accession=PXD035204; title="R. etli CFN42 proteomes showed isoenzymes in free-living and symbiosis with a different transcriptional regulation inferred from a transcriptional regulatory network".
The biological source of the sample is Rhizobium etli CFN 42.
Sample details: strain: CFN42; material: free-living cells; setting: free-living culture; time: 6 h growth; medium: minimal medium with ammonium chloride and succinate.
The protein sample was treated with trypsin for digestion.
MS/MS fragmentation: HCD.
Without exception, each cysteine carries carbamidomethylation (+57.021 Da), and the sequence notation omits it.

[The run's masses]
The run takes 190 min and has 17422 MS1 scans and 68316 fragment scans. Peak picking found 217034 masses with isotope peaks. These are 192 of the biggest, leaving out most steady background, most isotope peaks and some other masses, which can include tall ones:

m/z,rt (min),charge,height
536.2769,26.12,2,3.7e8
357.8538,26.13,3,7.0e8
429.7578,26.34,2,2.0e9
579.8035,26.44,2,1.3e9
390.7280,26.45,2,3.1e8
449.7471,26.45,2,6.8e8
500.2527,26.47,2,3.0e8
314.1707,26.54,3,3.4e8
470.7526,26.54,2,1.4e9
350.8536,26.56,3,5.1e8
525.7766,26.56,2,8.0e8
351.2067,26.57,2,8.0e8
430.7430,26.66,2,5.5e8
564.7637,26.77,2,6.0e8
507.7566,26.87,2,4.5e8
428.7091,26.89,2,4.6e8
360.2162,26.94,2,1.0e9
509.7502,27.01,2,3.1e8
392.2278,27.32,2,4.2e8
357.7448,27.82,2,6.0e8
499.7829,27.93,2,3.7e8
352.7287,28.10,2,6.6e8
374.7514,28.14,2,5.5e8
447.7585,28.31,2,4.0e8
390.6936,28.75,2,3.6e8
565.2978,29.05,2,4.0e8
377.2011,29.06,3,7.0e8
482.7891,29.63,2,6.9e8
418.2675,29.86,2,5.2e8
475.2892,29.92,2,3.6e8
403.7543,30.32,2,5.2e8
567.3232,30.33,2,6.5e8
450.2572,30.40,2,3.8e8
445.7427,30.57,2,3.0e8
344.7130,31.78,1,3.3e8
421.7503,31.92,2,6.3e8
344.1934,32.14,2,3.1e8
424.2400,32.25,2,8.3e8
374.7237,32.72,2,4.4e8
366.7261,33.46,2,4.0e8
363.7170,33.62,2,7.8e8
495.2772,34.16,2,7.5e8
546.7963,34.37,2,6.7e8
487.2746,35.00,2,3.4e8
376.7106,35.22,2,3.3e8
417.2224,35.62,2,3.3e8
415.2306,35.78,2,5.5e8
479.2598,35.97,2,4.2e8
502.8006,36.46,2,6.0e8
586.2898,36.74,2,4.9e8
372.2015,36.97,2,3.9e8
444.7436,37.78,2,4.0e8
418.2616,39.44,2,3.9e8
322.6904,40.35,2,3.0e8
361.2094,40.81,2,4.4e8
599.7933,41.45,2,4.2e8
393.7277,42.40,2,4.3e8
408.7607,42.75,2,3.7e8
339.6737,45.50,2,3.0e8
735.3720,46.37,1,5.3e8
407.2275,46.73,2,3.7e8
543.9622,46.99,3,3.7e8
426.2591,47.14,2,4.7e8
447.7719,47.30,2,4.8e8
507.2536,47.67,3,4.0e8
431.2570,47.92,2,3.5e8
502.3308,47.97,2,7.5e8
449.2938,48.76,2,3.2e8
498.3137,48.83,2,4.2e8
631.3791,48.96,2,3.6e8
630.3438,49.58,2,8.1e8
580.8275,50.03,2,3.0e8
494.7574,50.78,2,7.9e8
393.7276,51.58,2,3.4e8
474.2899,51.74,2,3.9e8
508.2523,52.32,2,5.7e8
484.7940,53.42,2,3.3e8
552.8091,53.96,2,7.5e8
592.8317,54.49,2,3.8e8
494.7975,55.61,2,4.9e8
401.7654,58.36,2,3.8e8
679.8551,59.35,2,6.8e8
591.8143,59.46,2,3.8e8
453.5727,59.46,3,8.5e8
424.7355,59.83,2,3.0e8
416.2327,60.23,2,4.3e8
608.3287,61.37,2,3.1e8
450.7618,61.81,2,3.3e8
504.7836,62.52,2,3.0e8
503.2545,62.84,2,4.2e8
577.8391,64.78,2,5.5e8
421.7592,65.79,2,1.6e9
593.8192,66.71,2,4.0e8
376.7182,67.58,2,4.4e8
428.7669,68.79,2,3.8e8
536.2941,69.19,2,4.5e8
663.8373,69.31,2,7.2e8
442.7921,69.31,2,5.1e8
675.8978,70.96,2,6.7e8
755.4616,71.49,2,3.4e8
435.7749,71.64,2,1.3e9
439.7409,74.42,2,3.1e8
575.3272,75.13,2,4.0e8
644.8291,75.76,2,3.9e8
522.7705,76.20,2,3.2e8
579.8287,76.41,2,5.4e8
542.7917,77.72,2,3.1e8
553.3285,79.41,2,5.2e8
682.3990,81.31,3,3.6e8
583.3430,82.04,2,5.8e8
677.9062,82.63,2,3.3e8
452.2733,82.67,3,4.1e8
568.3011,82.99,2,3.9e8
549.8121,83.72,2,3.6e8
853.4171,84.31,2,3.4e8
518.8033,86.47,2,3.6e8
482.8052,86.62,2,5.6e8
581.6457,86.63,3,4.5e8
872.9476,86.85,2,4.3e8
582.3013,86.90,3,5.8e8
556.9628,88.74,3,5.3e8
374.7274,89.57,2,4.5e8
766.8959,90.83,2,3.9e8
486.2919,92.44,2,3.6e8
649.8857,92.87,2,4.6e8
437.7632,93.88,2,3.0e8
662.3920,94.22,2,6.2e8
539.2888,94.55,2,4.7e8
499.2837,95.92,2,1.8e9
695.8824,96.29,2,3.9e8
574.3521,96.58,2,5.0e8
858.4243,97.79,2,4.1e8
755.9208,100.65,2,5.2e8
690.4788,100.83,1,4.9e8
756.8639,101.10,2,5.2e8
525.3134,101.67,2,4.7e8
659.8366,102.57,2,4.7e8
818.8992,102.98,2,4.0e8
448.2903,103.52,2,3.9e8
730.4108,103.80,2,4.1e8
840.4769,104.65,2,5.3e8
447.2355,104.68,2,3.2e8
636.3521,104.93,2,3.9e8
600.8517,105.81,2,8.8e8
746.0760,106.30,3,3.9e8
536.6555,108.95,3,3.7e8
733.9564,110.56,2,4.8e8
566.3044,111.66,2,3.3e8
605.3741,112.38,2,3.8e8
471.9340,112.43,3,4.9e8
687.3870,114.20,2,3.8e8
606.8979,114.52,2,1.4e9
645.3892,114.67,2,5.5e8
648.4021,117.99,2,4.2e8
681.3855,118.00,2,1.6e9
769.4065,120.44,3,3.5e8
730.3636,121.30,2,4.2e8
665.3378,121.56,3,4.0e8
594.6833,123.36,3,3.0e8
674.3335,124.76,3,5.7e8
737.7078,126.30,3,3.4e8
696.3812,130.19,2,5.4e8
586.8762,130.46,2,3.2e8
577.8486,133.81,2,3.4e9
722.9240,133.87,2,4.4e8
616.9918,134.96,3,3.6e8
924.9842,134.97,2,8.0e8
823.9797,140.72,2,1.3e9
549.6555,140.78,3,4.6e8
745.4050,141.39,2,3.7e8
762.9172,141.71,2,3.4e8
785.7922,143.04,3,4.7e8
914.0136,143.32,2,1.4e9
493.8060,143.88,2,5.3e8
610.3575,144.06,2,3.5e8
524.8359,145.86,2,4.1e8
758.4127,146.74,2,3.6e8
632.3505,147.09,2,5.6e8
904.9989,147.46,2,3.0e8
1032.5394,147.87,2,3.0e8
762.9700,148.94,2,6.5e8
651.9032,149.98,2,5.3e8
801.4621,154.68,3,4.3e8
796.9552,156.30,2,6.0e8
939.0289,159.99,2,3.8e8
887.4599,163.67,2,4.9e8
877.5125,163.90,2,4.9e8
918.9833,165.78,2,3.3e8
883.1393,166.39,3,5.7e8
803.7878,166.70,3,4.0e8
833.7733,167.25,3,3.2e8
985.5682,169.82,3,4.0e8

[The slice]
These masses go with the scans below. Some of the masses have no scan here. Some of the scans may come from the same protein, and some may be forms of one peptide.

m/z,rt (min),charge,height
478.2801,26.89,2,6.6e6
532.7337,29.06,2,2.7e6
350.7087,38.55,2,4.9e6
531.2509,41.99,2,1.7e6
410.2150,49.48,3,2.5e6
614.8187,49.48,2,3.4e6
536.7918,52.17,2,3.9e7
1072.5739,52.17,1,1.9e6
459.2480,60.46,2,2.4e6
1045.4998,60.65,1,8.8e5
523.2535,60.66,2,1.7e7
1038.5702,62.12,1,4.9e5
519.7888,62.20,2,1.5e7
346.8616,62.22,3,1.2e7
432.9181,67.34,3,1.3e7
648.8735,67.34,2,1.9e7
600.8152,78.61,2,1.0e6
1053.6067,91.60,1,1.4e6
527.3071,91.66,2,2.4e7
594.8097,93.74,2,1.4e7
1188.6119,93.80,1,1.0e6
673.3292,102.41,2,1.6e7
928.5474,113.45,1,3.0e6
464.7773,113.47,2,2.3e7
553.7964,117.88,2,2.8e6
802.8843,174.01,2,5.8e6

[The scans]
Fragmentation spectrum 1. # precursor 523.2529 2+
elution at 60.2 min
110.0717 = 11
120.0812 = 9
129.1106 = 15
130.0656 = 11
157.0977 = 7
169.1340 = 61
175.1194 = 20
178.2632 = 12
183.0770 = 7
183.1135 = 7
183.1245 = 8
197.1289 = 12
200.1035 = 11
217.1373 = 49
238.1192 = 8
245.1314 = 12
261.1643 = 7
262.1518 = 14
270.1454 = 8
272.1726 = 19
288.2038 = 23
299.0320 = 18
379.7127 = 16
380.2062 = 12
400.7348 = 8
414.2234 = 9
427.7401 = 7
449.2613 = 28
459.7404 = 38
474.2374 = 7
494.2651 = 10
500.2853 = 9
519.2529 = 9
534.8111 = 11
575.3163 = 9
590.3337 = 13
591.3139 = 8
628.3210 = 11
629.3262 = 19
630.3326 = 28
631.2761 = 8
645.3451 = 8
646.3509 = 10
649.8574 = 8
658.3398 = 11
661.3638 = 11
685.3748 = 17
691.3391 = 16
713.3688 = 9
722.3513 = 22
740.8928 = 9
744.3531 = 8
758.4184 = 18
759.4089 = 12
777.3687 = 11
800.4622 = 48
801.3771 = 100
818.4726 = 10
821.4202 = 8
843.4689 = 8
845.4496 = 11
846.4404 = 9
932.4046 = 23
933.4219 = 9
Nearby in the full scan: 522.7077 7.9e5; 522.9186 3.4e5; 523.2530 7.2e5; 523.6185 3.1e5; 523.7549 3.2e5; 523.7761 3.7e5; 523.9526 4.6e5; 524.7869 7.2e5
Leading candidate: LMGDEVEPR
Match confidence: firm, 99%
Source protein: DNA gyrase subunit B (gyrB, Q2KE90)
Peaks accounted for: {"y(1) +R": 175.1194, "y(2) +P": 272.1726, "y(4) +VE": 500.2853, "y(5) +E": 629.3262, "y(6) +D": 744.3531, "y(7) +G": 801.3771, "b(2) +LM": 245.1314, "a(2)": 217.1373}

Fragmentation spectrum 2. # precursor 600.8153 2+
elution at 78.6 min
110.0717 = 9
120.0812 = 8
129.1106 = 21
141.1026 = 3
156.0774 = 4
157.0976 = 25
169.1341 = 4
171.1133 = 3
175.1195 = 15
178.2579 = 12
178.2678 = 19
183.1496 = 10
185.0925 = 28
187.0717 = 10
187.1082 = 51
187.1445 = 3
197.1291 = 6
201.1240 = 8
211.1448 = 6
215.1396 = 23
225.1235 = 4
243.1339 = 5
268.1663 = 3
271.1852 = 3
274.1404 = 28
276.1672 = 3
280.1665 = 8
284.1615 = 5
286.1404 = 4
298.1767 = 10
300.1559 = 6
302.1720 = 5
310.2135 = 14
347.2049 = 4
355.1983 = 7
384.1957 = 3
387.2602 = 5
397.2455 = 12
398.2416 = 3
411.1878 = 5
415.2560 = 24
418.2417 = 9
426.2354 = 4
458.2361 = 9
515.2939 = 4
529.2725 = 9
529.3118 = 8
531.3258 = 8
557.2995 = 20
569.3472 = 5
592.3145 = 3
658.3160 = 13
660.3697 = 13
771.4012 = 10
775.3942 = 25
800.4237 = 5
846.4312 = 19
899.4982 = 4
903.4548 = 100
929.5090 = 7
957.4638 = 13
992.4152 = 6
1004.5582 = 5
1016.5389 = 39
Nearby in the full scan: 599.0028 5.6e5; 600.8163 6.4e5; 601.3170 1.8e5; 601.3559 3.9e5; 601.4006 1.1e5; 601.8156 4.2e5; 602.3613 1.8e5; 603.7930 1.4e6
Leading candidate: SPLGADEIAATR
Match confidence: firm, 99%
Source protein: Transketolase (tkt, Q2K4I5)
Peaks accounted for: {"y(1) +R": 175.1195, "y(2) +T": 276.1672, "y(3) +A": 347.2049, "y(4) +A": 418.2417, "y(5) +I": 531.3258, "y(6) +E": 660.3697, "y(7) +D": 775.3942, "y(8) +A": 846.4312, "y(9) +G": 903.4548, "y(10) +L": 1016.5389, "y(11)^2+ +P": 557.2995, "b(2) +SP": 185.0925, "b(3) +L": 298.1767, "b(4) +G": 355.1983, "b(5) +A": 426.2354, "b(3)-18": 280.1665, "a(2)": 157.0976, "a(5)": 398.2416, "int. LG": 171.1133, "int. PL-28": 183.1496, "int. AD": 187.0717, "int. PL": 211.1448, "int. EI-28": 215.1396, "int. EI-18": 225.1235, "int. EI": 243.1339, "int. PLG": 268.1663}

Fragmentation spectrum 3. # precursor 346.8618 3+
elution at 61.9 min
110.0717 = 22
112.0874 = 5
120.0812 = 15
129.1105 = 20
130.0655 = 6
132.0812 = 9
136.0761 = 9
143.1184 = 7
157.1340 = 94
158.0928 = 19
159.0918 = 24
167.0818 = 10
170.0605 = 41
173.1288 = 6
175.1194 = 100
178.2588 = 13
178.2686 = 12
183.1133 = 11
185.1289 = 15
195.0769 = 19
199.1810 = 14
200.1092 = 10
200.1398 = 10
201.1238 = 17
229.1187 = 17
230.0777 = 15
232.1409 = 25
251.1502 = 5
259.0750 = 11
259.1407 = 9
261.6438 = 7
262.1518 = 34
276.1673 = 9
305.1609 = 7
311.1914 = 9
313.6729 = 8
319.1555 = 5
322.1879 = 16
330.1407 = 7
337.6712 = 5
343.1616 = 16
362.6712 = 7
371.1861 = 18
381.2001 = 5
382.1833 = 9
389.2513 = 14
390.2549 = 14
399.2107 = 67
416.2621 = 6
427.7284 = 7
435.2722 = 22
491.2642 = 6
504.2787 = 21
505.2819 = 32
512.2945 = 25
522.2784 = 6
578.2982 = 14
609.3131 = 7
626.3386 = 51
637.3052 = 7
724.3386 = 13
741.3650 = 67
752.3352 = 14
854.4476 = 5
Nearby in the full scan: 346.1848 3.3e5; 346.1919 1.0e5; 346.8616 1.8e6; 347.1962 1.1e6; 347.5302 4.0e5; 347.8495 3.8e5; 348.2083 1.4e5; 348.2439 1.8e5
Leading candidate: ALLDNLHSR
Match confidence: firm, 99%
Source protein: DNA gyrase subunit B (gyrB, Q2KE90)
Peaks accounted for: {"y(1) +R": 175.1194, "y(2) +S": 262.1518, "y(3) +H": 399.2107, "y(3)^2+": 200.1092, "y(4) +L": 512.2945, "y(5) +N": 626.3386, "y(5)^2+": 313.6729, "y(6) +D": 741.3650, "y(6)^2+": 371.1861, "y(7) +L": 854.4476, "y(7)^2+": 427.7284, "b(2) +AL": 185.1289, "y(1)-17": 158.0928, "y(3)-18": 381.2001, "y(3)-17": 382.1833, "y(5)-17": 609.3131, "y(5)-17^2+": 305.1609, "y(6)-17": 724.3386, "y(6)-17^2+": 362.6712, "a(2)": 157.1340, "int. LD-28": 201.1238, "int. LD": 229.1187, "int. DN": 230.0777, "int. LH": 251.1502, "int. LDN": 343.1616, "H immonium": 110.0717, "R-17 immonium": 112.0874}

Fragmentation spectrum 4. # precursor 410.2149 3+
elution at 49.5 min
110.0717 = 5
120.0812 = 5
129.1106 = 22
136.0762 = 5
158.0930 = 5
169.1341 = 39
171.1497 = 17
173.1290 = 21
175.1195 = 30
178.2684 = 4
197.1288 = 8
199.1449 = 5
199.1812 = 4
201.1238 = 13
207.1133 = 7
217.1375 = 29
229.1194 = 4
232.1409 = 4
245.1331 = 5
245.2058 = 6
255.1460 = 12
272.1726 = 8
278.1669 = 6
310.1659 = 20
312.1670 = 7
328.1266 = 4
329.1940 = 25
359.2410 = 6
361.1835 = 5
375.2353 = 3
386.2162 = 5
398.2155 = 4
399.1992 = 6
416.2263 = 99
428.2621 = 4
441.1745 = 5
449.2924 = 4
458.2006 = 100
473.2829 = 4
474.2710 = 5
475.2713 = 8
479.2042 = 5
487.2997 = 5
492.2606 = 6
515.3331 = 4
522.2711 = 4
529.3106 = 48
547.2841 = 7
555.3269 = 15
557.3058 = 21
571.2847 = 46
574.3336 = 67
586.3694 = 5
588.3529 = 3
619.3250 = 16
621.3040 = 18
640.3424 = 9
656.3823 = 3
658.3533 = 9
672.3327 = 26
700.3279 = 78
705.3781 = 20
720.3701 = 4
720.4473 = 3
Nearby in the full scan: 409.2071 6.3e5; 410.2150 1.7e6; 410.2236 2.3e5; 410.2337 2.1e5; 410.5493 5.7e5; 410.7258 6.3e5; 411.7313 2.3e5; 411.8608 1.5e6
Leading candidate: REGDIEISGPR
Match confidence: firm, 99%
Source protein: DNA gyrase subunit B (gyrB, Q2KE90)
Peaks accounted for: {"y(1) +R": 175.1195, "y(2) +P": 272.1726, "y(3) +G": 329.1940, "y(4) +S": 416.2263, "y(5) +I": 529.3106, "y(6) +E": 658.3533, "b(4)": 458.2006, "b(5) +I": 571.2847, "b(6) +E": 700.3279, "y(1)-17": 158.0930, "y(2)-17": 255.1460, "y(3)-17": 312.1670, "y(4)-18": 398.2155, "y(4)-17": 399.1992, "y(6)-18": 640.3424, "b(4)-17": 441.1745, "a(6)": 672.3327, "int. IS-28": 173.1290, "int. IS": 201.1238, "int. DI": 229.1194}

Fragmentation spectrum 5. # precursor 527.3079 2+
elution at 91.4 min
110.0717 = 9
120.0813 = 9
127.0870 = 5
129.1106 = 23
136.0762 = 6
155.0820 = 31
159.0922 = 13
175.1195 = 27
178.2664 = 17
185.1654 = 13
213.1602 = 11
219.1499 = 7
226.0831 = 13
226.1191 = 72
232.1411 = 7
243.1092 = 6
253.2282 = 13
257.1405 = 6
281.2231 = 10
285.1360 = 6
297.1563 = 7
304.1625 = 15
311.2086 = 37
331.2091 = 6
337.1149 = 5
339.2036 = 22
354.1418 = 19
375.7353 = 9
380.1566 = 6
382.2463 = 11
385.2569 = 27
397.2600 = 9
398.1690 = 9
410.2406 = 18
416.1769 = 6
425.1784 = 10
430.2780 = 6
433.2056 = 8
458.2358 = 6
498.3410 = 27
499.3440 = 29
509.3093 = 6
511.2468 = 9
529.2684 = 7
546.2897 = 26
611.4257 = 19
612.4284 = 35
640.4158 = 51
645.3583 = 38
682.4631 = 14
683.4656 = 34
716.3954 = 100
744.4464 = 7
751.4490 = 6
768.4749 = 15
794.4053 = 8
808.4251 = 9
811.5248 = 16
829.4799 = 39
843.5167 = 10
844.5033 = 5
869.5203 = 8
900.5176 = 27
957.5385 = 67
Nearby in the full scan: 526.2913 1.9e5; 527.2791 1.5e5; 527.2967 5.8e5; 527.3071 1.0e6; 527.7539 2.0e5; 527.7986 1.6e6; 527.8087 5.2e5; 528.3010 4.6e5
Leading candidate: ENQAILPLR
Match confidence: good, 90%
Source protein: DNA gyrase subunit B (gyrB, Q2KE90)
Peaks accounted for: {"y(1) +R": 175.1195, "y(3) +PL": 385.2569, "y(4) +L": 498.3410, "y(5) +I": 611.4257, "y(6) +A": 682.4631, "b(2)-18": 226.0831, "b(3)-18": 354.1418, "b(4)-18": 425.1784}

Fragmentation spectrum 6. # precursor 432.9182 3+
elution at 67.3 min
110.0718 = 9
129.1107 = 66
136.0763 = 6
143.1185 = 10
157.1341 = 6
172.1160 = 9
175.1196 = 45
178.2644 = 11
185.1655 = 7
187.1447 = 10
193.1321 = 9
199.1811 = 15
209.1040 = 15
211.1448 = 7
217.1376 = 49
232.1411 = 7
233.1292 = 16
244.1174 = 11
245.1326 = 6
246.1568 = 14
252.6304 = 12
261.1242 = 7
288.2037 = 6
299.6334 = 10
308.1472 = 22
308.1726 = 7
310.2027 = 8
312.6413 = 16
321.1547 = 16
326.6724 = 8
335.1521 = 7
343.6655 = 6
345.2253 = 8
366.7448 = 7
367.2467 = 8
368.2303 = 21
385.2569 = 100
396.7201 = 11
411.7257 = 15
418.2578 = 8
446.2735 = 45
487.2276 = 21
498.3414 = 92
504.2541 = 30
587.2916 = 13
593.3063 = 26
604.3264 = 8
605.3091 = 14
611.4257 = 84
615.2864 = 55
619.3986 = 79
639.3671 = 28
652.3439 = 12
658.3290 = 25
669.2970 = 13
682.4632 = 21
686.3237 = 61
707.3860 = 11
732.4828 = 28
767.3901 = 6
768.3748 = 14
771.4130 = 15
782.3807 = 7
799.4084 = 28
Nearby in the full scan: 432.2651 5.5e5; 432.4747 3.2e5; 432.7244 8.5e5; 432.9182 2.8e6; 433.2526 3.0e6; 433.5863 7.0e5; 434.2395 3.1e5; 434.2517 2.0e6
Against scan 5, this peptide measures about 243.13 Da heavier. Recurring here: that scan's y(1), y(3), y(4), y(5) and y(6).
Leading candidate: SRENQAILPLR
Match confidence: firm, 99%
Source protein: DNA gyrase subunit B (gyrB, Q2KE90)
Peaks accounted for: {"y(1) +R": 175.1196, "y(2) +L": 288.2037, "y(3) +P": 385.2569, "y(3)^2+": 193.1321, "y(4) +L": 498.3414, "y(5) +I": 611.4257, "y(6) +A": 682.4632, "b(4)": 487.2276, "b(4)^2+": 244.1174, "b(5) +Q": 615.2864, "b(5)^2+": 308.1472, "b(6) +A": 686.3237, "b(6)^2+": 343.6655, "b(7) +I": 799.4084, "y(3)-18": 367.2467, "y(3)-17": 368.2303, "b(5)-17^2+": 299.6334, "b(6)-17": 669.2970, "b(6)-17^2+": 335.1521, "b(7)-17": 782.3807, "a(5)": 587.2916, "a(6)": 658.3290, "a(7)": 771.4130, "int. LP": 211.1448}

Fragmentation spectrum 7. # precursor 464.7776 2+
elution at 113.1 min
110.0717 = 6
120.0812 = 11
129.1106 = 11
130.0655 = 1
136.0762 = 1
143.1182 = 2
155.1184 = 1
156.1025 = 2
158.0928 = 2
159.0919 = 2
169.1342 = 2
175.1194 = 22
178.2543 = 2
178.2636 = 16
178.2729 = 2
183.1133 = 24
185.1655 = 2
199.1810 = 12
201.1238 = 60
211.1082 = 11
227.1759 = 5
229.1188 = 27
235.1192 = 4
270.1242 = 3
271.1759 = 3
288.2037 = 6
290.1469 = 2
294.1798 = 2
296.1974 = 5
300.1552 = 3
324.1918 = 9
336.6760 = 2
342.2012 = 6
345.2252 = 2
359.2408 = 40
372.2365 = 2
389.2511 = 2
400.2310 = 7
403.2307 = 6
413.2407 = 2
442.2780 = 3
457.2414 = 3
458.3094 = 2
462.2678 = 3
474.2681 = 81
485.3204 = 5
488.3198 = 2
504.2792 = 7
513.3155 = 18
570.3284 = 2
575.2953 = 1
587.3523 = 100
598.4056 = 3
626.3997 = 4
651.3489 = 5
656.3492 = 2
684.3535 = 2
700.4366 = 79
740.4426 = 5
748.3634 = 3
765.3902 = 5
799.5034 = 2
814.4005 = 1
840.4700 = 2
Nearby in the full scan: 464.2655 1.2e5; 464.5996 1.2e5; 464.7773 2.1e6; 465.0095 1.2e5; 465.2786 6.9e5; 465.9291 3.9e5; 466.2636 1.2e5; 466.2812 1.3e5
Leading candidate: EVILDALR
Match confidence: firm, 99%
Source protein: DNA gyrase subunit B (gyrB, Q2KE90)
Peaks accounted for: {"y(1) +R": 175.1194, "y(2) +L": 288.2037, "y(3) +A": 359.2408, "y(4) +D": 474.2681, "y(5) +L": 587.3523, "y(5)^2+": 294.1798, "y(6) +I": 700.4366, "y(7) +V": 799.5034, "b(2) +EV": 229.1188, "b(3) +I": 342.2012, "y(1)-17": 158.0928, "y(2)-17": 271.1759, "y(4)-17": 457.2414, "y(5)-17": 570.3284, "b(2)-18": 211.1082, "b(3)-18": 324.1918, "a(2)": 201.1238, "int. IL-28": 199.1810, "int. IL": 227.1759, "int. LDA": 300.1552, "int. ILDA": 413.2407}
Likely also present: RTAALLNFTLDR/3 at m/z 464.27, with y(2) 290.1469, b(4) 400.2310, y(3) 403.2307, y(4) 504.2792, b(5) 513.3155, b(6) 626.3997, y(5) 651.3489, b(7) 740.4426, y(6) 765.3902

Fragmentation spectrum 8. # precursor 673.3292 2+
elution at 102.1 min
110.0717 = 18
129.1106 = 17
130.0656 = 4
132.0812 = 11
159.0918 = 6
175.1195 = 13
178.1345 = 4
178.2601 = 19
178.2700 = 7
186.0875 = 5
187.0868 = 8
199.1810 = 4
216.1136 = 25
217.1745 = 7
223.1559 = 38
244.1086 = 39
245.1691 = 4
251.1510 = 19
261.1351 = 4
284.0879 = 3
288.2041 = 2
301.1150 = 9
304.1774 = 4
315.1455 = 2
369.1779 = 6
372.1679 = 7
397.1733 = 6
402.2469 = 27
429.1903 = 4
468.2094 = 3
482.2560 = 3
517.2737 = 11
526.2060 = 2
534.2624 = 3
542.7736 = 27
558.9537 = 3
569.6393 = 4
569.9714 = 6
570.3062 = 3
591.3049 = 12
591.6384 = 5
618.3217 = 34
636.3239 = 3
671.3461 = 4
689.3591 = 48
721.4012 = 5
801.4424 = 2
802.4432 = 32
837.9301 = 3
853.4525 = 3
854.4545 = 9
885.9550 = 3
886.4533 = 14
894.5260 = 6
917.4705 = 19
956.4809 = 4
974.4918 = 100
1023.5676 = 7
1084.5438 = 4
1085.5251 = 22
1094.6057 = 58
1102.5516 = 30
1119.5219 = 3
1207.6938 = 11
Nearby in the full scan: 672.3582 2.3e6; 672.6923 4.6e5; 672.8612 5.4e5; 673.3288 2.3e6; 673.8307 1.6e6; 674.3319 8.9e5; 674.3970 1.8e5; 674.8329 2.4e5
Leading candidate: GWQGDLATDGGLR
Match confidence: firm, 99%
Source protein: DNA gyrase subunit B (gyrB, Q2KE90)
Peaks accounted for: {"y(1) +R": 175.1195, "y(2) +L": 288.2041, "y(4) +GG": 402.2469, "y(5) +D": 517.2737, "y(6) +T": 618.3217, "y(7) +A": 689.3591, "y(8) +L": 802.4432, "y(9) +D": 917.4705, "y(10) +G": 974.4918, "y(11) +Q": 1102.5516, "b(2) +GW": 244.1086, "b(3) +Q": 372.1679, "b(4) +G": 429.1903, "y(7)-18": 671.3461, "y(10)-18": 956.4809, "y(11)-18": 1084.5438, "y(11)-17": 1085.5251, "y(11)-18^2+": 542.7736, "b(5)-18": 526.2060, "a(2)": 216.1136, "int. QG": 186.0875, "int. QGD": 301.1150, "int. WQ": 315.1455, "W immonium": 159.0918}

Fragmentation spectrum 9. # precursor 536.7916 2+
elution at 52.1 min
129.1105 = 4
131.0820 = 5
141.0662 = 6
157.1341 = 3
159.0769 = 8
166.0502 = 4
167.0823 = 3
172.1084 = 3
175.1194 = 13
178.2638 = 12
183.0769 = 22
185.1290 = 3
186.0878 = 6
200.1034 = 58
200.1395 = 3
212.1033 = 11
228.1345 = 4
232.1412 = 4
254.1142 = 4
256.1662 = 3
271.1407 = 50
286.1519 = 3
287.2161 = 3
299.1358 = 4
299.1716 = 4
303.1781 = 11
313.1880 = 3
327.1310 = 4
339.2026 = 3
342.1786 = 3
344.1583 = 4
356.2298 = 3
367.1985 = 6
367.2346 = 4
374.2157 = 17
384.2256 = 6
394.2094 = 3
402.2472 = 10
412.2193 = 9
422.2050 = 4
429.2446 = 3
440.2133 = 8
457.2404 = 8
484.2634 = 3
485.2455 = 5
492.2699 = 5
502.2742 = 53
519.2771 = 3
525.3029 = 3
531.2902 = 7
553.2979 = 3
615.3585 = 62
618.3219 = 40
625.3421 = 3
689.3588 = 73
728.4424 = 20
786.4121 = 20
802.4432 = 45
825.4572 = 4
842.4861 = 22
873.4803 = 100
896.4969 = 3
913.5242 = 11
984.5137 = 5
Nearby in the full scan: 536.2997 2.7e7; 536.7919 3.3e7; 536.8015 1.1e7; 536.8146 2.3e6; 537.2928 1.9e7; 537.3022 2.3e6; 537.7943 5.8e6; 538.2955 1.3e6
Leading candidate: AQALASEVAGR
Match confidence: firm, 99%
Source protein: DNA gyrase subunit B (gyrB, Q2KE90)
Peaks accounted for: {"y(1) +R": 175.1194, "y(2) +G": 232.1412, "y(3) +A": 303.1781, "y(4) +V": 402.2472, "y(5) +E": 531.2902, "y(6) +S": 618.3219, "y(7) +A": 689.3588, "y(8) +L": 802.4432, "y(9) +A": 873.4803, "b(2) +AQ": 200.1034, "b(3) +A": 271.1407, "b(4) +L": 384.2256, "y(3)-17": 286.1519, "y(10)-17": 984.5137, "y(10)-18^2+": 492.2699, "b(2)-17": 183.0769, "b(3)-17": 254.1142, "b(4)-17": 367.1985, "a(2)": 172.1084, "a(4)": 356.2298, "int. AL-28": 157.1341, "int. AL": 185.1290, "int. VAG": 228.1345, "int. ALA": 256.1662, "int. QAL": 313.1880}
Likely also present: GTANLIQAQR/2 at m/z 536.30, with b(2) 159.0769, b(4) 344.1583, y(3) 374.2157, b(5) 457.2404, y(4) 502.2742, y(5) 615.3585, y(6) 728.4424, y(7) 842.4861, y(8) 913.5242

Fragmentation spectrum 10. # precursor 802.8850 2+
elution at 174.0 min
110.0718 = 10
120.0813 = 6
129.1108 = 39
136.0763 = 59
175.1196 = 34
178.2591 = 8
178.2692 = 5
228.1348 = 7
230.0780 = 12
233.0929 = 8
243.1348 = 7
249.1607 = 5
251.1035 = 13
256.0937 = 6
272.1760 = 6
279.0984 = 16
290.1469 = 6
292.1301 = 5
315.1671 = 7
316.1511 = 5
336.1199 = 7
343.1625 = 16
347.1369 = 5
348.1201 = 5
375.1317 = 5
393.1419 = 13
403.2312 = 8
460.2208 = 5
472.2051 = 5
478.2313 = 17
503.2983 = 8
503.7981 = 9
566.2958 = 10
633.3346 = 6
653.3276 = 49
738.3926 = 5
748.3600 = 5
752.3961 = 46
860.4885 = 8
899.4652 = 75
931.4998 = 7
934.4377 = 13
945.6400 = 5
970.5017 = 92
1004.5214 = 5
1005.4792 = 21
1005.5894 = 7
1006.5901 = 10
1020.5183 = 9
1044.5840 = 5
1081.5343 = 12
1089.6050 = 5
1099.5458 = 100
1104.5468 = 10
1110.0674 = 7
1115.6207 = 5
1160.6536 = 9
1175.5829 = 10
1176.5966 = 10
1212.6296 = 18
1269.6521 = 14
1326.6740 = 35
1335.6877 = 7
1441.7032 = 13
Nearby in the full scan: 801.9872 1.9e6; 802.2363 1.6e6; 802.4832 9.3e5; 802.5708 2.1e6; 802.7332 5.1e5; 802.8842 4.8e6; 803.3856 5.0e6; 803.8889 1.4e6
Leading candidate: YDGGLEAFVSYLDR
Match confidence: firm, 99%
Source protein: DNA gyrase subunit B (gyrB, Q2KE90)
Peaks accounted for: {"y(1) +R": 175.1196, "y(2) +D": 290.1469, "y(3) +L": 403.2312, "y(4) +Y": 566.2958, "y(5) +S": 653.3276, "y(6) +V": 752.3961, "y(7) +F": 899.4652, "y(8) +A": 970.5017, "y(9) +E": 1099.5458, "y(10) +L": 1212.6296, "y(11) +G": 1269.6521, "y(12) +G": 1326.6740, "y(13) +D": 1441.7032, "b(2) +YD": 279.0984, "b(3) +G": 336.1199, "b(4) +G": 393.1419, "y(9)-18": 1081.5343, "b(4)-18": 375.1317, "b(9)-18": 934.4377, "a(2)": 251.1035, "int. GGL": 228.1348, "int. DGG": 230.0780, "int. LE": 243.1348, "int. DGGL": 343.1625, "F immonium": 120.0813, "Y immonium": 136.0763}

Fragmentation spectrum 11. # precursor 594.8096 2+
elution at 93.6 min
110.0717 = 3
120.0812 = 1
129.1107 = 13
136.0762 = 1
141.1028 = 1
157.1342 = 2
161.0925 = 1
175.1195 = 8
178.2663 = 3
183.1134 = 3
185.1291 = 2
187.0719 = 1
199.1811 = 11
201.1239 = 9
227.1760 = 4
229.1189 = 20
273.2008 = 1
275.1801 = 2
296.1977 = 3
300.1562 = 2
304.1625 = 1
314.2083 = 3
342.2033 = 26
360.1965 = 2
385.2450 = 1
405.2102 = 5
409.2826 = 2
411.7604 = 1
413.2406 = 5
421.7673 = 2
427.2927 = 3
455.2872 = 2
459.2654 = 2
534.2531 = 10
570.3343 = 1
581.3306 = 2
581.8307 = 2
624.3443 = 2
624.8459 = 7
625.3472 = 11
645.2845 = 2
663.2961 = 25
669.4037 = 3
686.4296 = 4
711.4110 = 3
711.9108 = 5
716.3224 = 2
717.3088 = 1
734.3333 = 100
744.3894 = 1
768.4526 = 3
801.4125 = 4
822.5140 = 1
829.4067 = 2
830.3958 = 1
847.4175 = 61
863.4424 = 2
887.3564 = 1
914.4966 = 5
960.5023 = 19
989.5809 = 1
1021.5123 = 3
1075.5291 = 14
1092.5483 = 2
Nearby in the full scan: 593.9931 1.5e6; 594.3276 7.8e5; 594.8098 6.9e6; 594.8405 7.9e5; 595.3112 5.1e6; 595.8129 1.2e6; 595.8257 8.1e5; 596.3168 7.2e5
Leading candidate: LDIIAEETER
Match confidence: firm, 99%
Source protein: DNA gyrase subunit B (gyrB, Q2KE90)
Peaks accounted for: {"y(1) +R": 175.1195, "y(2) +E": 304.1625, "y(3) +T": 405.2102, "y(4) +E": 534.2531, "y(5) +E": 663.2961, "y(6) +A": 734.3333, "y(7) +I": 847.4175, "y(8) +I": 960.5023, "y(9) +D": 1075.5291, "b(2) +LD": 229.1189, "b(3) +I": 342.2033, "b(4) +I": 455.2872, "y(5)-18": 645.2845, "y(6)-18": 716.3224, "y(6)-17": 717.3088, "y(7)-18": 829.4067, "y(7)-17": 830.3958, "a(2)": 201.1239, "a(3)": 314.2083, "a(4)": 427.2927, "int. IA-28": 157.1342, "int. IA": 185.1291, "int. II-28": 199.1811, "int. II": 227.1760, "int. DIIA": 413.2406}

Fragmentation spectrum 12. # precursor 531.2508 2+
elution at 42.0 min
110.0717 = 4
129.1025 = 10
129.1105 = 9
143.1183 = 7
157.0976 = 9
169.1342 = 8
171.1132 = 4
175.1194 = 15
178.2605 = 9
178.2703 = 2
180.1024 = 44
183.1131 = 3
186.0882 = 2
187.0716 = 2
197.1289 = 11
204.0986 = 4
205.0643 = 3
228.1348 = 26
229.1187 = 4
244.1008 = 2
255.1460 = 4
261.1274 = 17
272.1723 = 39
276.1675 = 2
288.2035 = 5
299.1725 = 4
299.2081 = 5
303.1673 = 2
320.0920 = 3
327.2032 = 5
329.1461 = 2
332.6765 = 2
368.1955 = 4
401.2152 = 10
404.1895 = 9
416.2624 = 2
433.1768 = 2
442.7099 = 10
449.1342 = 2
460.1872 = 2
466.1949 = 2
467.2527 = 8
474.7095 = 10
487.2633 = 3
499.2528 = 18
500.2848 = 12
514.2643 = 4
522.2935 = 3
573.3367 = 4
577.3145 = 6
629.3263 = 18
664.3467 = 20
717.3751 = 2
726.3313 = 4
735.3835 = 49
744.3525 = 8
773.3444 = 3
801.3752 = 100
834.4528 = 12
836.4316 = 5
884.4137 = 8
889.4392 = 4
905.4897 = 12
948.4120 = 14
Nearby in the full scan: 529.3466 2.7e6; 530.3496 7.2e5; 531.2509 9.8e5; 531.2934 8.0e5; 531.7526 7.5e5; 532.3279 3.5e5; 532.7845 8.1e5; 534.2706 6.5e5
Compared with scan 1, the neutral mass is about 16.00 Da heavier. Recurring here: scan 1's y(1), y(2), y(4), y(5), y(6) and y(7). Shifted by that mass: that scan's b(2) to 261.1274.
Leading candidate: LM[Oxidation]GDEVEPR
Match confidence: firm, 99%
Source protein: DNA gyrase subunit B (gyrB, Q2KE90)
Peaks accounted for: {"y(1) +R": 175.1194, "y(2) +P": 272.1723, "y(3) +E": 401.2152, "y(4) +V": 500.2848, "y(5) +E": 629.3263, "y(6) +D": 744.3525, "y(7) +G": 801.3752, "y(8) +M[Oxidation]": 948.4120, "y(8)^2+": 474.7095, "b(2) +LM[Oxidation]": 261.1274, "b(4) +GD": 433.1768, "y(2)-17": 255.1460, "y(8)-64": 884.4137, "y(8)-64^2+": 442.7099, "y(8)-17^2+": 466.1949, "b(2)-64": 197.1289, "b(7)-64": 726.3313, "prec-64^2+": 499.2528, "int. M[Oxidation]GD": 320.0920, "int. M[Oxidation]GDE": 449.1342}

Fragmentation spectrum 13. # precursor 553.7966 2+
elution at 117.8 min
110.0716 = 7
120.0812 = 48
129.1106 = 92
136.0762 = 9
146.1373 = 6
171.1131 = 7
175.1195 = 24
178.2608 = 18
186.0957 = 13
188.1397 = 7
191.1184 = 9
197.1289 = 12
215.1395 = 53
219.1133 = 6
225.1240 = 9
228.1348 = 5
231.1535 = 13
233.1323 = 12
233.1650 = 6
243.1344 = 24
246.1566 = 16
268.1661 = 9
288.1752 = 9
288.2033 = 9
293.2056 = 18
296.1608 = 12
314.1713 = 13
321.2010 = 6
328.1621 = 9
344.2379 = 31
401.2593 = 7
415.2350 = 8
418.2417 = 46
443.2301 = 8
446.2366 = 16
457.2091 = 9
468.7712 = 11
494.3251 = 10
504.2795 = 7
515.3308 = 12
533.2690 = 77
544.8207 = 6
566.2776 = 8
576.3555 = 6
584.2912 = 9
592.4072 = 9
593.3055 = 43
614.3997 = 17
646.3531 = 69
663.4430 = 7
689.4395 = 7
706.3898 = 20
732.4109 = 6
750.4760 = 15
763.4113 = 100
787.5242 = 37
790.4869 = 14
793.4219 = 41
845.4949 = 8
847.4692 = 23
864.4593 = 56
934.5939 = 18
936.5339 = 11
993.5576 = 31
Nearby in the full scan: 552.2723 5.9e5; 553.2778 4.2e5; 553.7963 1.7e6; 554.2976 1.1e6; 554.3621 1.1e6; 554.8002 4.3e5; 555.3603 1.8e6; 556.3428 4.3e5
Leading candidate: ELAFLN[Deamidated]SGVR
Match confidence: firm, 99%
Source protein: DNA gyrase subunit B (gyrB, Q2KE90)
Peaks accounted for: {"y(1) +R": 175.1195, "y(4) +SGV": 418.2417, "y(5) +N[Deamidated]": 533.2690, "y(6) +L": 646.3531, "y(7) +F": 793.4219, "y(8) +A": 864.4593, "b(2) +EL": 243.1344, "b(3) +A": 314.1713, "b(2)-18": 225.1240, "b(3)-18": 296.1608, "b(4)-18": 443.2301, "a(2)": 215.1395, "F immonium": 120.0812}

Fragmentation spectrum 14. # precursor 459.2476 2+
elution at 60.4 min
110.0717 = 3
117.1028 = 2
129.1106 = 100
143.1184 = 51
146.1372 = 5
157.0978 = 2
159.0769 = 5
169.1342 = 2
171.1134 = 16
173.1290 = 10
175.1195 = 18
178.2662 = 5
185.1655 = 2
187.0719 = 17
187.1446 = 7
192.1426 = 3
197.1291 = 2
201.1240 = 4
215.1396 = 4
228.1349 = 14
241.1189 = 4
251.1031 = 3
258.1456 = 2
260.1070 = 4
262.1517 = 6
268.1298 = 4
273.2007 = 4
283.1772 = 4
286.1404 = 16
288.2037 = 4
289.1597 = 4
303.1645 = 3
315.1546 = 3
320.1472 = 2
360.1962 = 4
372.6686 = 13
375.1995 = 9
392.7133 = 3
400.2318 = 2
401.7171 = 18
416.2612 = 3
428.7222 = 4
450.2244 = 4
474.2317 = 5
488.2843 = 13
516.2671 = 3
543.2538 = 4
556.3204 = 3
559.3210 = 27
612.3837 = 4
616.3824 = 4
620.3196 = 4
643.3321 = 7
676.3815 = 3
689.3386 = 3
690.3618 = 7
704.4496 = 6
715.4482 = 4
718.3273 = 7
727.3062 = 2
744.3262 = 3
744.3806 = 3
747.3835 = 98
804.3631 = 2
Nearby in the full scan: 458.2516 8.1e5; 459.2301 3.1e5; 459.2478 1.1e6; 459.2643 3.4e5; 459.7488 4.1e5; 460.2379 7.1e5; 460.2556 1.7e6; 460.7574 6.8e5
Leading candidate: AVGMAIAER
Match confidence: firm, 99%
Source protein: Transketolase (tkt, Q2K4I5)
Peaks accounted for: {"y(1) +R": 175.1195, "y(3) +AE": 375.1995, "y(4) +I": 488.2843, "y(5) +A": 559.3210, "y(6) +M": 690.3618, "y(7) +G": 747.3835, "b(2) +AV": 171.1134, "b(3) +G": 228.1349, "a(2)": 143.1184, "int. VG": 157.0978, "int. GMA": 260.1070}

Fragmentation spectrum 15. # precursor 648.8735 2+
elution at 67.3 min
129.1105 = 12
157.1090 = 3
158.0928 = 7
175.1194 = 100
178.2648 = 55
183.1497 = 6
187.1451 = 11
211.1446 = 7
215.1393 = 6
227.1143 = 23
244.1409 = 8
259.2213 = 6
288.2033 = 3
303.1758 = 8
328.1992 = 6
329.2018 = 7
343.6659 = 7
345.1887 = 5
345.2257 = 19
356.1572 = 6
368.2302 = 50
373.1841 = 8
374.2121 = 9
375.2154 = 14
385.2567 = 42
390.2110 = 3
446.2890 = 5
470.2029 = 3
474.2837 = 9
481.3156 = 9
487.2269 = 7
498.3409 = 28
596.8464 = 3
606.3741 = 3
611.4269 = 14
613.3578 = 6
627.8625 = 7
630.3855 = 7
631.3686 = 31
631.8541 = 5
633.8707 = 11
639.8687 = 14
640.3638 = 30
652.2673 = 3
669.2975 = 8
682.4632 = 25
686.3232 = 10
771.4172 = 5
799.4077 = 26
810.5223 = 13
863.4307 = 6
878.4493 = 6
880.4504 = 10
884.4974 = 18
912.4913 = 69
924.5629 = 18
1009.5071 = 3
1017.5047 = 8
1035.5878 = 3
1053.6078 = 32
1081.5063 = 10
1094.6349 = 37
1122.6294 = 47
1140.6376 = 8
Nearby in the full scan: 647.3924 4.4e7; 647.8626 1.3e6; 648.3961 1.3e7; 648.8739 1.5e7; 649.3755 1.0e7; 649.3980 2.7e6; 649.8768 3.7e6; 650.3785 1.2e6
The same neutral mass as scan 6, in a different charge state and at about the same time. The peaks in common include that scan's b(6)^2+, b(7), y(1), y(2), y(3), y(4), y(5) and y(6).
Leading candidate: SRENQAILPLR
Match confidence: firm, 99%
Source protein: DNA gyrase subunit B (gyrB, Q2KE90)
Peaks accounted for: {"y(1) +R": 175.1194, "y(2) +L": 288.2033, "y(3) +P": 385.2567, "y(4) +L": 498.3409, "y(5) +I": 611.4269, "y(6) +A": 682.4632, "y(7) +Q": 810.5223, "y(8) +N": 924.5629, "y(9) +E": 1053.6078, "b(2) +SR": 244.1409, "b(3) +E": 373.1841, "b(4) +N": 487.2269, "b(6) +QA": 686.3232, "b(6)^2+": 343.6659, "b(7) +I": 799.4077, "b(8) +L": 912.4913, "b(10) +PL": 1122.6294, "y(1)-18": 157.1090, "y(1)-17": 158.0928, "y(3)-17": 368.2302, "y(4)-17": 481.3156, "y(9)-18": 1035.5878, "y(10)-17^2+": 596.8464, "b(2)-17": 227.1143, "b(3)-17": 356.1572, "b(4)-17": 470.2029, "b(6)-17": 669.2975, "a(3)": 345.1887, "a(7)": 771.4172, "a(8)": 884.4974, "a(10)": 1094.6349, "prec-18^2+": 639.8687, "prec-17^2+": 640.3638, "int. LP-28": 183.1497, "int. LP": 211.1446}

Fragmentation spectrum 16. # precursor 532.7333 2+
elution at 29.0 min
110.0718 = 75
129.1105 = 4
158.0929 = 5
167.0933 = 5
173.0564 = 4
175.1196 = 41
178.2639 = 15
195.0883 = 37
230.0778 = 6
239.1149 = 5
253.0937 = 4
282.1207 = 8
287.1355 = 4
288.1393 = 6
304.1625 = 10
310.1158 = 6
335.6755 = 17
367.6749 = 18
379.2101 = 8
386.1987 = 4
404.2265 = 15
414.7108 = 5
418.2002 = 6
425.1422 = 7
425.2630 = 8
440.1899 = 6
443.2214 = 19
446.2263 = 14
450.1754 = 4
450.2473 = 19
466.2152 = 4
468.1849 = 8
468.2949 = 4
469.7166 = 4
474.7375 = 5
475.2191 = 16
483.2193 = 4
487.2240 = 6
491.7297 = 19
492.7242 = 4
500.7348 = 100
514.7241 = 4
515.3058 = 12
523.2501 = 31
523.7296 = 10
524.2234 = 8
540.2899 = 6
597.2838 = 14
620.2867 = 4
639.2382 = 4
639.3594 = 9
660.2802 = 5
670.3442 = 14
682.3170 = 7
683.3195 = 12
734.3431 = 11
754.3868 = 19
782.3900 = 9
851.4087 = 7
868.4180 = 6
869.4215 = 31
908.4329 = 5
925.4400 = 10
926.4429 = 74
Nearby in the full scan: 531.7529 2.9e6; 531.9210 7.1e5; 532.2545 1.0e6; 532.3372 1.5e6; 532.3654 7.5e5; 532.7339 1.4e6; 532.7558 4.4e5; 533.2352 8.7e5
Leading candidate: DGGTHM[Oxidation]AGFR
Match confidence: firm, 99%
Source protein: DNA gyrase subunit B (gyrB, Q2KE90)
Peaks accounted for: {"y(1) +R": 175.1196, "y(3) +GF": 379.2101, "y(4) +A": 450.2473, "y(5) +M[Oxidation]": 597.2838, "y(6) +H": 734.3431, "y(6)^2+": 367.6749, "y(7)^2+ +T": 418.2002, "y(9)^2+ +GG": 475.2191, "b(2) +DG": 173.0564, "b(3) +G": 230.0778, "b(5) +TH": 468.1849, "y(1)-17": 158.0929, "y(6)-64": 670.3442, "y(6)-64^2+": 335.6755, "y(7)-64^2+": 386.1987, "y(9)-64^2+": 443.2214, "y(9)-18^2+": 466.2152, "b(5)-18": 450.1754, "a(5)": 440.1899, "prec-64^2+": 500.7348, "prec-18^2+": 523.7296, "prec-17^2+": 524.2234, "H immonium": 110.0718}

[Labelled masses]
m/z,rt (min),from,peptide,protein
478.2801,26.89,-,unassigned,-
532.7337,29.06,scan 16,DGGTHM[Oxidation]AGFR,gyrB
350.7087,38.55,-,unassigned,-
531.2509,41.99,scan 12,LM[Oxidation]GDEVEPR,gyrB
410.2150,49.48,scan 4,REGDIEISGPR,gyrB
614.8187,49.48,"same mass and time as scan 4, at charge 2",REGDIEISGPR,gyrB
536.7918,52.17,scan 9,AQALASEVAGR,gyrB
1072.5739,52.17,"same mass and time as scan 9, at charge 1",AQALASEVAGR,gyrB
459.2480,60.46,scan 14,AVGMAIAER,tkt
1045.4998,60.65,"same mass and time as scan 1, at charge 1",LMGDEVEPR,gyrB
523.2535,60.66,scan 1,LMGDEVEPR,gyrB
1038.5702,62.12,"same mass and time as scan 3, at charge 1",ALLDNLHSR,gyrB
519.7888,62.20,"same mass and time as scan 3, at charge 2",ALLDNLHSR,gyrB
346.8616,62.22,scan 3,ALLDNLHSR,gyrB
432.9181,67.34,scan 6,SRENQAILPLR,gyrB
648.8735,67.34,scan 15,SRENQAILPLR,gyrB
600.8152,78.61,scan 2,SPLGADEIAATR,tkt
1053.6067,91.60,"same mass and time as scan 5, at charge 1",ENQAILPLR,gyrB
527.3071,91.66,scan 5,ENQAILPLR,gyrB
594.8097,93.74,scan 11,LDIIAEETER,gyrB
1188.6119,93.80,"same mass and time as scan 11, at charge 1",LDIIAEETER,gyrB
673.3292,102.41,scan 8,GWQGDLATDGGLR,gyrB
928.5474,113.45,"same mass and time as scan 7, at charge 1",EVILDALR,gyrB
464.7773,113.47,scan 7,EVILDALR,gyrB
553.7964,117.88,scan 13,ELAFLN[Deamidated]SGVR,gyrB
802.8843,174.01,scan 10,YDGGLEAFVSYLDR,gyrB

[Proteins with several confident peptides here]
- Scans 1, 3, 4, 5, 6, 7, 8, 9, 10, 11, 12, 13, 15 and 16: 12 peptides of DNA gyrase subunit B (gyrB, Q2KE90). These scans cover residues 203-212, 230-243, 289-298, 449-459, 593-600, 603-611, 637-670, 717-727 and 787-795 of its 811 residues.
- Scans 2 and 14: 2 peptides of Transketolase (tkt, Q2K4I5). These scans cover residues 118-126 and 253-264 of its 648 residues.